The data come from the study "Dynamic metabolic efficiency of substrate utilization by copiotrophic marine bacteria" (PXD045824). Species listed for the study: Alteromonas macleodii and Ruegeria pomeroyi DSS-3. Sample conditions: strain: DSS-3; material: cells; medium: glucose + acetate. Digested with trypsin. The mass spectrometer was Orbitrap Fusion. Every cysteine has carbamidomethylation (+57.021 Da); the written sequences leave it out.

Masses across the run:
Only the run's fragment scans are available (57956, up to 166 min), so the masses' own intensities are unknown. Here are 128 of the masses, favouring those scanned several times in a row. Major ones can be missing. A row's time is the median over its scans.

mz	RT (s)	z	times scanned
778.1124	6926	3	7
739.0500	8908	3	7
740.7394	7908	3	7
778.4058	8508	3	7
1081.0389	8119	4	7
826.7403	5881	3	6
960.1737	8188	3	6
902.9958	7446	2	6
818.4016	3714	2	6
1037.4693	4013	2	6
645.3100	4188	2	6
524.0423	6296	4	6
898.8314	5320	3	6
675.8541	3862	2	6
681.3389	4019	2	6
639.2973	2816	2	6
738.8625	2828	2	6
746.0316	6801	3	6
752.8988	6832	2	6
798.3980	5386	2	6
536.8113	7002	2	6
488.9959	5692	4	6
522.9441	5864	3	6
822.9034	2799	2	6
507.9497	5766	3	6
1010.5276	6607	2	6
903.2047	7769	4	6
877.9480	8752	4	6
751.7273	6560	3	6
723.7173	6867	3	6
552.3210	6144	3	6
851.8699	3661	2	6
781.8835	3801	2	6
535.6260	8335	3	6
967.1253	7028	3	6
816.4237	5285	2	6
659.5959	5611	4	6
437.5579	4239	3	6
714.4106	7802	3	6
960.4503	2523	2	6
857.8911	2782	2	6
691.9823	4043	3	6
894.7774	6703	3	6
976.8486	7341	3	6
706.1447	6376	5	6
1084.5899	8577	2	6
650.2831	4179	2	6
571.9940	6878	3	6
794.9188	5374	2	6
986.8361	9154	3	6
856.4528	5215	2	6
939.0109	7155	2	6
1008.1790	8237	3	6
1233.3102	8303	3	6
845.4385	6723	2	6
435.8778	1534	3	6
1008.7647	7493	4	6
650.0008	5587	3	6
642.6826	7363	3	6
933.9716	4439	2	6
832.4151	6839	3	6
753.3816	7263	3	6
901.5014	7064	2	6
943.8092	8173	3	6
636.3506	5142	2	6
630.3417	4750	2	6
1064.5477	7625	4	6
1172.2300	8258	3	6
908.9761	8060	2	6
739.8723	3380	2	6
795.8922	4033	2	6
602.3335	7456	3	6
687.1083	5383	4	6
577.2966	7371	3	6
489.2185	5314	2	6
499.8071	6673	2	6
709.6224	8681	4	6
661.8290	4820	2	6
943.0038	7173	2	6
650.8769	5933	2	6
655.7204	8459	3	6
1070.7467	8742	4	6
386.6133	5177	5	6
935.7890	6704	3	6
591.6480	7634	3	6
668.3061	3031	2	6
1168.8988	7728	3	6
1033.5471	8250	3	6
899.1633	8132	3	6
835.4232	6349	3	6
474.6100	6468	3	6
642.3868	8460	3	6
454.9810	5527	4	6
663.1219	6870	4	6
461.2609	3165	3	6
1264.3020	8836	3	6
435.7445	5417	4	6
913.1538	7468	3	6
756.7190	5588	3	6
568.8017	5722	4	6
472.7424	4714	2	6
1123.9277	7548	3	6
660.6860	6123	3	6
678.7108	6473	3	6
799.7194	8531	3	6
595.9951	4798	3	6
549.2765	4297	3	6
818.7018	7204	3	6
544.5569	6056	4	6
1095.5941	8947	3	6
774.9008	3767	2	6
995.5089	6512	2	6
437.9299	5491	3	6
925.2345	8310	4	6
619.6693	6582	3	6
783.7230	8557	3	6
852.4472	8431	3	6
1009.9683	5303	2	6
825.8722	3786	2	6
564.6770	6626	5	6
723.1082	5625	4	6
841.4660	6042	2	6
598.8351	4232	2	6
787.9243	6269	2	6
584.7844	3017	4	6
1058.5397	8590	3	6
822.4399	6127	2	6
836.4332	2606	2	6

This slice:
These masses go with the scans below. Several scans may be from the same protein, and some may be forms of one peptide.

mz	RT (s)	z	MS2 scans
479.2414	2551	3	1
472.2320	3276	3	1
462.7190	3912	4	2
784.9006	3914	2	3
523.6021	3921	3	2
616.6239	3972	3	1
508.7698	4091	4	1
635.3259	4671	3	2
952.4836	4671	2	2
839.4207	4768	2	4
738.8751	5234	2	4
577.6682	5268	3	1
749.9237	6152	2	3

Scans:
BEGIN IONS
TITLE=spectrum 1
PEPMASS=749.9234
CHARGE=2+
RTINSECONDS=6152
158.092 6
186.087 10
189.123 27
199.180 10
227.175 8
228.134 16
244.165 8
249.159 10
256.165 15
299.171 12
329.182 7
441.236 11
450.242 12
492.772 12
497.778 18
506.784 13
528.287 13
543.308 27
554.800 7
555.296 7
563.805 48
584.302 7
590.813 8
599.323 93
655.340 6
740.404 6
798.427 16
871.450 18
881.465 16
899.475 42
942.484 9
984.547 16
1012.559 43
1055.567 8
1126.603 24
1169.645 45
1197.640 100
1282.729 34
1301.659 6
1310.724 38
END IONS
Matched peaks: 189.123 = y2, 256.165 = b3, 543.308 = b5, 798.427 = b8, 899.475 = b9, 450.242 = b9²⁺, 1012.559 = b10, 506.784 = b10²⁺, 1126.603 = b11, 563.805 = b11²⁺, 1197.640 = b12, 599.323 = b12²⁺, 1310.724 = b13, 881.465 = b9-H2O, 441.236 = b9-H2O²⁺, 497.778 = b10-H2O²⁺, 554.800 = b11-H2O²⁺, 555.296 = b11-NH3²⁺, 590.813 = b12-NH3²⁺, 1169.645 = a12, 1282.729 = a13, 158.092 = int(NA-CO), 186.087 = int(NA), 199.180 = int(II-CO), 227.175 = int(II), 228.134 = int(LN), 299.171 = int(LNA), 329.182 = int(TLN), 584.302 = int(PSATLN)
ID: AAIMRPSATLNAIIG
Posterior probability: 0.99
Protein: Isocitrate dehydrogenase [NADP] (icd, Q5LKR6)

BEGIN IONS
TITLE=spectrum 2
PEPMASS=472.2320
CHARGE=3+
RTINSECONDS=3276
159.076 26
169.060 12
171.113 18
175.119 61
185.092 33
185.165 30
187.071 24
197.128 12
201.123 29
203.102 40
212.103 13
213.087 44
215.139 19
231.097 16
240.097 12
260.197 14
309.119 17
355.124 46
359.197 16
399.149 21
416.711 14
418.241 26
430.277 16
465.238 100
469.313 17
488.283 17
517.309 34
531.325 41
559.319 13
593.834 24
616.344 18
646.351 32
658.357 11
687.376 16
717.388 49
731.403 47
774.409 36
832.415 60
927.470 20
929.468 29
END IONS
Matched peaks: 175.119 = y1, 418.241 = y3, 531.325 = y4, 646.351 = y5, 717.388 = y6, 359.197 = y6²⁺, 832.415 = y7, 416.711 = y7²⁺, 929.468 = y8, 465.238 = y8²⁺, 187.071 = b2, 169.060 = b2-H2O, 240.097 = b3-H2O, 355.124 = b4-H2O, 159.076 = a2, 185.092 = int(PD-CO), 213.087 = int(PD), 399.149 = int(PDAD)
ID: EGADIPDADIKDR
Posterior probability: 0.99
Protein: Fatty oxidation complex, alpha subunit (fabJ-2, Q5LKF7)

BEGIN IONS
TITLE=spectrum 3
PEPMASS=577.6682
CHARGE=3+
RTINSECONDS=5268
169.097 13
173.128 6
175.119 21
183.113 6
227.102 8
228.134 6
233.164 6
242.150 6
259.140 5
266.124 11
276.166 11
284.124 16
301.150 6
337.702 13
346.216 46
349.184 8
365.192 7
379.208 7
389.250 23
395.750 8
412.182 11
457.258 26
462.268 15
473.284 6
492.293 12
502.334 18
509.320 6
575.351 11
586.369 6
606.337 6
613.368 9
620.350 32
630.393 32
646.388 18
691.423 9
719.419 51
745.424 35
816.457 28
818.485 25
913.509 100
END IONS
Matched peaks: 175.119 = y1, 276.166 = y2, 389.250 = y3, 502.334 = y4, 630.393 = y5, 745.424 = y6, 816.457 = y7, 913.509 = y8, 457.258 = y8²⁺, 242.150 = b3, 492.293 = b5, 620.350 = b6, 719.419 = b7, 818.485 = b8, 259.140 = y2-NH3, 613.368 = y5-NH3, 691.423 = a7, 169.097 = int(PA), 228.134 = int(QV), 266.124 = int(HQ), 284.124 = int(PAD), 365.192 = int(HQV), 379.208 = int(IHQ), 412.182 = int(PADQ)
ID: AGLIHQVVPADQLLTR
Posterior probability: 0.99
Protein: Fatty oxidation complex, alpha subunit (fabJ-2, Q5LKF7)

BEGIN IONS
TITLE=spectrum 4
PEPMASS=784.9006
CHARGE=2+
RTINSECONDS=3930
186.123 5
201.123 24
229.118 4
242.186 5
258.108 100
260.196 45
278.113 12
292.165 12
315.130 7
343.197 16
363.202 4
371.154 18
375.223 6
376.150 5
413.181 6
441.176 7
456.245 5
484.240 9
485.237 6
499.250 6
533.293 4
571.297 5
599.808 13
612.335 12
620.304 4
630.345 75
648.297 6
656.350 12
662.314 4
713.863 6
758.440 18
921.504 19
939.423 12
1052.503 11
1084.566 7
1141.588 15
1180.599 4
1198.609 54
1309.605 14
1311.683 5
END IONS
Matched peaks: 260.196 = y2, 375.223 = y3, 533.293 = y5, 630.345 = y6, 758.440 = y7, 921.504 = y8, 1084.566 = y9, 1141.588 = y10, 571.297 = y10²⁺, 1198.609 = y11, 599.808 = y11²⁺, 1311.683 = y12, 656.350 = y12²⁺, 713.863 = y13²⁺, 258.108 = b3, 485.237 = b6, 648.297 = b7, 1309.605 = b13, 242.186 = y2-H2O, 612.335 = y6-H2O, 1180.599 = y11-H2O, 620.304 = a7, 201.123 = int(DI-CO), 229.118 = int(DI), 278.113 = int(GGY), 292.165 = int(YK), 371.154 = int(PSAD), 441.176 = int(GGYY), 484.240 = int(PSADL)
ID: AADIGGYYKPSADLK
Posterior probability: 0.99
Protein: Isocitrate dehydrogenase [NADP] (icd, Q5LKR6)

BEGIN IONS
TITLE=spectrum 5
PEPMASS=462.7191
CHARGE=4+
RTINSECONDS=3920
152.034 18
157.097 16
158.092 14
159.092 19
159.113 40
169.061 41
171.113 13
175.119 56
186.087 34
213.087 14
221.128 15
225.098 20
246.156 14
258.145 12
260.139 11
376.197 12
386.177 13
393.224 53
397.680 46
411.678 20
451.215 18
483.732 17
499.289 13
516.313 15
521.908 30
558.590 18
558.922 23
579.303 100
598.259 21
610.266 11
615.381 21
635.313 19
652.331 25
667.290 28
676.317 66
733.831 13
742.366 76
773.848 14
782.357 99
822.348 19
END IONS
Matched peaks: 175.119 = y1, 246.156 = y2, 393.224 = y3, 579.303 = y4, 742.366 = y5, 483.732 = y7²⁺, 676.317 = y10²⁺, 451.215 = y10³⁺, 733.831 = y11²⁺, 782.357 = y12²⁺, 521.908 = y12³⁺, 157.097 = b2, 558.590 = b14³⁺, 158.092 = y1-NH3, 376.197 = y3-NH3, 773.848 = y12-NH3²⁺, 186.087 = int(GQ), 213.087 = int(PD), 225.098 = int(SH), 386.177 = int(DNR), 598.259 = int(PDNRD), 159.092 = imm. W, 558.922 = b14³⁺ 13C
ID: VGQPDNRDSHYWFAR
Posterior probability: 0.99
Protein: Isocitrate dehydrogenase [NADP] (icd, Q5LKR6)

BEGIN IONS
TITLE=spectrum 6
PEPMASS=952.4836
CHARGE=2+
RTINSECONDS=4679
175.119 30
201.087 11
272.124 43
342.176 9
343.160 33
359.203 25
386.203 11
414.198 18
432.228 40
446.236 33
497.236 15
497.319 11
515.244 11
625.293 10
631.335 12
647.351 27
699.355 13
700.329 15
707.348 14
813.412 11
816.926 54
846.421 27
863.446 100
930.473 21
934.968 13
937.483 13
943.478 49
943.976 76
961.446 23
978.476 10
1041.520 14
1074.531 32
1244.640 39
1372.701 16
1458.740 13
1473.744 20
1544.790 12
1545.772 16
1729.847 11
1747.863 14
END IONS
Matched peaks: 175.119 = y1, 359.203 = y3, 446.236 = y4, 863.446 = y7, 978.476 = y8, 631.335 = y11²⁺, 816.926 = y15²⁺, 272.124 = b3, 343.160 = b4, 414.198 = b5, 515.244 = b6, 700.329 = b8, 813.412 = b9, 1041.520 = b11, 1458.740 = b14, 1545.772 = b15, 1729.847 = b17, 342.176 = y3-NH3, 699.355 = y6-NH3, 846.421 = y7-NH3, 961.446 = y8-NH3, 1074.531 = y9-NH3, 1244.640 = y11-NH3, 1372.701 = y12-NH3, 1473.744 = y13-NH3, 1544.790 = y14-NH3, 497.236 = b6-H2O, 625.293 = b7-H2O, 386.203 = a5, 943.478 = prec-H2O²⁺, 943.976 = prec-NH3²⁺, 201.087 = int(AE)
ID: AAEAATQGILDFNRSPSR
Posterior probability: 0.99
Protein: Isocitrate dehydrogenase [NADP] (icd, Q5LKR6)

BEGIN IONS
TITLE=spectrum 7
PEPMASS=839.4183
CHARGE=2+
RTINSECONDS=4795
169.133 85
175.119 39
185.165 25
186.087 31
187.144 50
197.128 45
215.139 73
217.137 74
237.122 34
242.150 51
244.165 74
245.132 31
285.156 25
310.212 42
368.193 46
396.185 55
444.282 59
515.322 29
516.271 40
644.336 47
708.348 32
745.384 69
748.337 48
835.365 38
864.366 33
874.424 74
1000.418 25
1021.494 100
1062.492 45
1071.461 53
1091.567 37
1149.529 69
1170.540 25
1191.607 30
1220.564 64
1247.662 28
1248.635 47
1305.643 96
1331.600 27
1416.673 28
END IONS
Matched peaks: 244.165 = y2, 644.336 = y8, 745.384 = y9, 874.424 = y10, 1021.494 = y11, 1191.607 = y13, 1305.643 = y15, 245.132 = b2, 708.348 = y16-H2O²⁺, 217.137 = a2, 186.087 = int(GAG), 285.156 = int(GGGL)
ID: LMQGGGLFETGAGGSAPK
Posterior probability: 0.99
Protein: Isocitrate dehydrogenase [NADP] (icd, Q5LKR6)
Probable second peptide in the scan: SGSQAGVSQVFDAPISK, 2+, precursor 839.42. Ions: 444.282 = y4, 515.322 = y5, 1091.567 = y10, 1247.662 = y12

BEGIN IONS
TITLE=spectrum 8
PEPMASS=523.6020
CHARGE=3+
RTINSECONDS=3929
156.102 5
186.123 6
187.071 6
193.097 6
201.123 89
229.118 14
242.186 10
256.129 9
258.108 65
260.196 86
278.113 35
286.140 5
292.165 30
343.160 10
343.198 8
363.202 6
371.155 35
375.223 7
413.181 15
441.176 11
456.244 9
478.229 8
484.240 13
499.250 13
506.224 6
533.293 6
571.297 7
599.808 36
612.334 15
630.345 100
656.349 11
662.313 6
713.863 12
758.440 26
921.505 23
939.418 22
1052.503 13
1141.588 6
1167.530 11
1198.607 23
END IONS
The same neutral mass as scan 4, in a different charge state and at about the same time. Shared peaks include that scan's y7, y8, y10, y10²⁺, y11, y11²⁺, y12²⁺ and y13²⁺.
Matched peaks: 260.196 = y2, 375.223 = y3, 533.293 = y5, 630.345 = y6, 758.440 = y7, 921.505 = y8, 1141.588 = y10, 571.297 = y10²⁺, 1198.607 = y11, 599.808 = y11²⁺, 656.349 = y12²⁺, 713.863 = y13²⁺, 258.108 = b3, 242.186 = y2-H2O, 612.334 = y6-H2O, 187.071 = int(AD), 201.123 = int(DI-CO), 229.118 = int(DI), 256.129 = int(PSA), 278.113 = int(GGY), 286.140 = int(DIG), 292.165 = int(YK), 343.160 = int(DIGG), 371.155 = int(PSAD), 441.176 = int(GGYY), 484.240 = int(PSADL)
ID: AADIGGYYKPSADLK
Posterior probability: 0.99
Protein: Isocitrate dehydrogenase [NADP] (icd, Q5LKR6)

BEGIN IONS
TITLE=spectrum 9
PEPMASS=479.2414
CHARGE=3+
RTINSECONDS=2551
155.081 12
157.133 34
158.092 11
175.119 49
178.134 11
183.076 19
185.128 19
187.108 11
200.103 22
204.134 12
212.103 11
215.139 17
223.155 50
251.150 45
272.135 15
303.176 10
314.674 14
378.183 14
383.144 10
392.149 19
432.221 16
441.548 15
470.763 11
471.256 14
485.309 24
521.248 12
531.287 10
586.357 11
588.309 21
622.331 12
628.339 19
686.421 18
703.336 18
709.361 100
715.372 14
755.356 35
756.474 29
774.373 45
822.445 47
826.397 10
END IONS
Matched peaks: 175.119 = y1, 521.248 = y4, 755.356 = y6, 378.183 = y6²⁺, 826.397 = y7, 441.548 = y13³⁺, 158.092 = y1-NH3
ID: IPGGPSTAPHNMTR
Posterior probability: 0.90
Protein: Fatty oxidation complex, alpha subunit (fabJ-2, Q5LKF7)
Probable second peptide in the scan: ELSPVEAGR, 2+, precursor 479.25. Ions: 303.176 = y3, 432.221 = y4, 531.287 = y5, 628.339 = y6, 715.372 = y7

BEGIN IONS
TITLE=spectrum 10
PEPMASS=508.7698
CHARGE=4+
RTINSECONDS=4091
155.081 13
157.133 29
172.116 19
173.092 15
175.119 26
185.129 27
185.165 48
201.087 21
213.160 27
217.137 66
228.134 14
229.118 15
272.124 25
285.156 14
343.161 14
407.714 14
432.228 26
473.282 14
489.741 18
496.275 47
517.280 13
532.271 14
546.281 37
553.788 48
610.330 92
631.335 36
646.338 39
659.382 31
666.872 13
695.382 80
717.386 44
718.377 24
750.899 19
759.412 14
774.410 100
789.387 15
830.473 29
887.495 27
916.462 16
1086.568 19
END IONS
Compared with scan 6, the neutral mass is about 128.10 Da heavier. The peaks in common include that scan's b3 and b4. Moved by the same mass, divided by the ion's charge: scan 6's y11²⁺ to 695.382 (y12²⁺ here).
Matched peaks: 496.275 = y8²⁺, 553.788 = y9²⁺, 610.330 = y10²⁺, 666.872 = y11²⁺, 695.382 = y12²⁺, 759.412 = y13²⁺, 272.124 = b3, 343.161 = b4, 750.899 = y13-NH3²⁺
ID: AAEAATQGILDFNRSPSRK
Posterior probability: 0.90
Protein: Isocitrate dehydrogenase [NADP] (icd, Q5LKR6)

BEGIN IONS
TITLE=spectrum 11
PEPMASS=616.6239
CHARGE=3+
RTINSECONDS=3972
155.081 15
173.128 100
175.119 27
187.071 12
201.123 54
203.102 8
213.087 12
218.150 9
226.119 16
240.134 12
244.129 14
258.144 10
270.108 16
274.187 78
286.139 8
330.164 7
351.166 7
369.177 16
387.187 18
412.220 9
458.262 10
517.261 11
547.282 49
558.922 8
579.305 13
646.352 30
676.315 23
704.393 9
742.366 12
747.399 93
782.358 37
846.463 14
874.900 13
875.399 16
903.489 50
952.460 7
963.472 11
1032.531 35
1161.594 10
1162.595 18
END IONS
Same neutral mass as scan 5, in a different charge state. Shared peaks include scan 5's y1, y4, y5, y10²⁺ and y12²⁺.
Matched peaks: 175.119 = y1, 579.305 = y4, 742.366 = y5, 676.315 = y10²⁺, 782.358 = y12²⁺, 874.900 = y14²⁺, 875.399 = y14²⁺ 13C
ID: VGQPDNRDSHYWFAR
Posterior probability: 0.90
Protein: Isocitrate dehydrogenase [NADP] (icd, Q5LKR6)
Probable second peptide in the scan: SLEGVTVGTDVR, 2+, precursor 616.83. Ions: 201.123 = b2, 274.187 = y2, 330.164 = b3, 387.187 = b4, 547.282 = y5, 646.352 = y6, 747.399 = y7, 846.463 = y8, 903.489 = y9, 1032.531 = y10

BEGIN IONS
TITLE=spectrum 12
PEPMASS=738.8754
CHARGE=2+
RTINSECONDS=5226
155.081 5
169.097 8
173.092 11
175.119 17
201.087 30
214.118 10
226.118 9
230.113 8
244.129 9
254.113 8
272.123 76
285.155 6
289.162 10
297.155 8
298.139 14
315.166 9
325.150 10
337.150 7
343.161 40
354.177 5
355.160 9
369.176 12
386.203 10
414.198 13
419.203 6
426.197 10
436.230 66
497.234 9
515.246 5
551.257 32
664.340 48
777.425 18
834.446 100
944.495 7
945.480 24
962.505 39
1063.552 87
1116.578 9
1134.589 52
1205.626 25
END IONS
Relative to scan 6, the neutral mass is about 427.22 Da lighter. Shared peaks include that scan's b3, b4, b5, b6 and y1. Moved by the same mass: scan 6's y7 to 436.230 (y3 here), y8 to 551.257 (y4 here).
Matched peaks: 175.119 = y1, 289.162 = y2, 436.230 = y3, 551.257 = y4, 664.340 = y5, 777.425 = y6, 834.446 = y7, 962.505 = y8, 1063.552 = y9, 1134.589 = y10, 1205.626 = y11, 272.123 = b3, 343.161 = b4, 414.198 = b5, 515.246 = b6, 419.203 = y3-NH3, 944.495 = y8-H2O, 945.480 = y8-NH3, 1116.578 = y10-H2O, 254.113 = b3-H2O, 325.150 = b4-H2O, 497.234 = b6-H2O, 244.129 = a3, 315.166 = a4, 386.203 = a5, 155.081 = int(AT-H2O), 173.092 = int(AT), 201.087 = int(AE), 230.113 = int(TQ)
ID: AAEAATQGILDFNR
Posterior probability: 0.99
Protein: Isocitrate dehydrogenase [NADP] (icd, Q5LKR6)

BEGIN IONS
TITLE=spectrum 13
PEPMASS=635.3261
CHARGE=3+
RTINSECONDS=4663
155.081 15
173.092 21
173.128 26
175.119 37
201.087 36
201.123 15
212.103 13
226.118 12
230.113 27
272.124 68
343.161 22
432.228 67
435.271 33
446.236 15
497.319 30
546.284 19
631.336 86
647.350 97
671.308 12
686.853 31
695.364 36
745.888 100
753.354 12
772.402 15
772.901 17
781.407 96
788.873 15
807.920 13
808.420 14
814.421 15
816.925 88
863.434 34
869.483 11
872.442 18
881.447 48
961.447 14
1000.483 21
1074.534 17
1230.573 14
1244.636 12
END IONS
Same neutral mass as scan 6, in a different charge state and at about the same time. Shared peaks include scan 6's b3, b4, y1, y4, y11²⁺ and y15²⁺.
Matched peaks: 175.119 = y1, 446.236 = y4, 432.228 = y7²⁺, 546.284 = y9²⁺, 631.336 = y11²⁺, 695.364 = y12²⁺, 745.888 = y13²⁺, 781.407 = y14²⁺, 816.925 = y15²⁺, 881.447 = y16²⁺, 272.124 = b3, 343.161 = b4, 961.447 = y8-NH3, 1074.534 = y9-NH3, 1244.636 = y11-NH3, 686.853 = y12-NH3²⁺, 772.402 = y14-H2O²⁺, 772.901 = y14-NH3²⁺, 807.920 = y15-H2O²⁺, 872.442 = y16-H2O²⁺, 155.081 = int(AT-H2O), 173.092 = int(AT), 201.087 = int(AE), 212.103 = int(TQ-H2O), 230.113 = int(TQ), 808.420 = y15-H2O²⁺ 13C
ID: AAEAATQGILDFNRSPSR
Posterior probability: 0.99
Protein: Isocitrate dehydrogenase [NADP] (icd, Q5LKR6)

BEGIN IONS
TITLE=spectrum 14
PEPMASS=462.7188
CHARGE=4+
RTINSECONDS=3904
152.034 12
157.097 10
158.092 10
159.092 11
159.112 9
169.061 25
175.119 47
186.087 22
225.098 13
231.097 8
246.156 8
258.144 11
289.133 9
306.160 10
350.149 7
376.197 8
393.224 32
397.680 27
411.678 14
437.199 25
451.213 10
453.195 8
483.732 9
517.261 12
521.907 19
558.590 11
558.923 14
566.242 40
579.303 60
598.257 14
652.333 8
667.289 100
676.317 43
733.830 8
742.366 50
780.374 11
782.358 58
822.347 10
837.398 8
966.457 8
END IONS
Same precursor as scan 5 and at about the same time. The peaks in common include scan 5's y4, y5, y7²⁺, y10²⁺, y10³⁺, y11²⁺, y12²⁺ and y12³⁺.
Matched peaks: 175.119 = y1, 246.156 = y2, 393.224 = y3, 579.303 = y4, 742.366 = y5, 966.457 = y7, 483.732 = y7²⁺, 676.317 = y10²⁺, 451.213 = y10³⁺, 733.830 = y11²⁺, 782.358 = y12²⁺, 521.907 = y12³⁺, 157.097 = b2, 558.590 = b14³⁺, 158.092 = y1-NH3, 376.197 = y3-NH3, 186.087 = int(GQ), 225.098 = int(SH), 350.149 = int(YW), 598.257 = int(PDNRD), 159.092 = imm. W, 558.923 = b14³⁺ 13C
ID: VGQPDNRDSHYWFAR
Posterior probability: 0.99
Protein: Isocitrate dehydrogenase [NADP] (icd, Q5LKR6)
Probable second peptide in the scan: SGLTEMMR, 2+, precursor 462.72. Ions: 258.144 = b3, 306.160 = y2, 437.199 = y3, 566.242 = y4, 667.289 = y5, 780.374 = y6, 837.398 = y7

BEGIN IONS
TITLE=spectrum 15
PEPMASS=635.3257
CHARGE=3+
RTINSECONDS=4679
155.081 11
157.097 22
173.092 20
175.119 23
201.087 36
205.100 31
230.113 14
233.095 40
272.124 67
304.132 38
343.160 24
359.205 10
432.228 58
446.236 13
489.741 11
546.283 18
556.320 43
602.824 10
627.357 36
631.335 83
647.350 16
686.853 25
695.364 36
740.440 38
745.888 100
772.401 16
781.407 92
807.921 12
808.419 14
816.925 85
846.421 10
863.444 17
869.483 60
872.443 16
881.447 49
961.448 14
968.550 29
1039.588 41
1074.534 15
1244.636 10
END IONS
Same precursor as scan 13 and at about the same time. Shared peaks include scan 13's y7²⁺, y9²⁺, y11²⁺, y12²⁺, y13²⁺, y14²⁺, y15²⁺ and y16²⁺.
Matched peaks: 175.119 = y1, 359.205 = y3, 446.236 = y4, 863.444 = y7, 432.228 = y7²⁺, 489.741 = y8²⁺, 546.283 = y9²⁺, 602.824 = y10²⁺, 631.335 = y11²⁺, 695.364 = y12²⁺, 745.888 = y13²⁺, 781.407 = y14²⁺, 816.925 = y15²⁺, 881.447 = y16²⁺, 272.124 = b3, 343.160 = b4, 846.421 = y7-NH3, 961.448 = y8-NH3, 1074.534 = y9-NH3, 1244.636 = y11-NH3, 686.853 = y12-NH3²⁺, 772.401 = y14-H2O²⁺, 807.921 = y15-H2O²⁺, 808.419 = y15-NH3²⁺, 872.443 = y16-H2O²⁺, 155.081 = int(AT-H2O), 173.092 = int(AT), 201.087 = int(AE), 230.113 = int(TQ)
ID: AAEAATQGILDFNRSPSR
Posterior probability: 0.99
Protein: Isocitrate dehydrogenase [NADP] (icd, Q5LKR6)

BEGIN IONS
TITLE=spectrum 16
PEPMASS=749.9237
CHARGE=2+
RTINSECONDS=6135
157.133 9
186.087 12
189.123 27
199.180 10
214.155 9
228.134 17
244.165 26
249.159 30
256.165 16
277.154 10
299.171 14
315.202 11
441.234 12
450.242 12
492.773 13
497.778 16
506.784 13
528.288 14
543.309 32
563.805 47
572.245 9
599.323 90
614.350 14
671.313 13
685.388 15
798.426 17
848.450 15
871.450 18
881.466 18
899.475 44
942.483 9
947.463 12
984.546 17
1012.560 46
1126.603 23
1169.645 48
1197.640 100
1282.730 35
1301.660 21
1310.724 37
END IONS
Same precursor as scan 1 and at about the same time. Shared peaks include that scan's b10, b10²⁺, b11, b11²⁺, b12, b12²⁺, b13 and y2.
Matched peaks: 189.123 = y2, 256.165 = b3, 543.309 = b5, 798.426 = b8, 899.475 = b9, 450.242 = b9²⁺, 1012.560 = b10, 506.784 = b10²⁺, 1126.603 = b11, 563.805 = b11²⁺, 1197.640 = b12, 599.323 = b12²⁺, 1310.724 = b13, 881.466 = b9-H2O, 441.234 = b9-H2O²⁺, 497.778 = b10-H2O²⁺, 1169.645 = a12, 1282.730 = a13, 186.087 = int(NA), 228.134 = int(LN), 299.171 = int(LNA)
ID: AAIMRPSATLNAIIG
Posterior probability: 0.99
Protein: Isocitrate dehydrogenase [NADP] (icd, Q5LKR6)
Probable second peptide in the scan: LYTEGFHVPAGEVYAAVEAPK, 3+, precursor 750.05. Ions: 244.165 = y2, 277.154 = b2, 315.202 = y3, 614.350 = y6, 685.388 = y7, 848.450 = y8, 947.463 = b8

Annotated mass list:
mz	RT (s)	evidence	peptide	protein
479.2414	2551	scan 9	IPGGPSTAPHNMTR	fabJ-2
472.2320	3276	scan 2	EGADIPDADIKDR	fabJ-2
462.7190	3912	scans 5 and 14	VGQPDNRDSHYWFAR	icd
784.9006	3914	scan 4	AADIGGYYKPSADLK	icd
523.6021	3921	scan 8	AADIGGYYKPSADLK	icd
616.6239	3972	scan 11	VGQPDNRDSHYWFAR	icd
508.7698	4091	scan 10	AAEAATQGILDFNRSPSRK	icd
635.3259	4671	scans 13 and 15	AAEAATQGILDFNRSPSR	icd
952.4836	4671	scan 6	AAEAATQGILDFNRSPSR	icd
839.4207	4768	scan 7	LMQGGGLFETGAGGSAPK	icd
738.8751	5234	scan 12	AAEAATQGILDFNR	icd
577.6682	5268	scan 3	AGLIHQVVPADQLLTR	fabJ-2
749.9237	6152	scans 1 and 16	AAIMRPSATLNAIIG	icd

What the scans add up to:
- Scans 1, 4, 5, 6, 7, 8, 10, 11, 12, 13, 14, 15 and 16: 7 peptides of Isocitrate dehydrogenase [NADP] (icd, Q5LKR6). These scans cover residues 570-587, 631-664 and 708-737 of its 737 residues.
- Scans 2, 3 and 9: 3 peptides of Fatty oxidation complex, alpha subunit (fabJ-2, Q5LKF7). These scans cover residues 179-194, 220-233 and 617-629 of its 714 residues.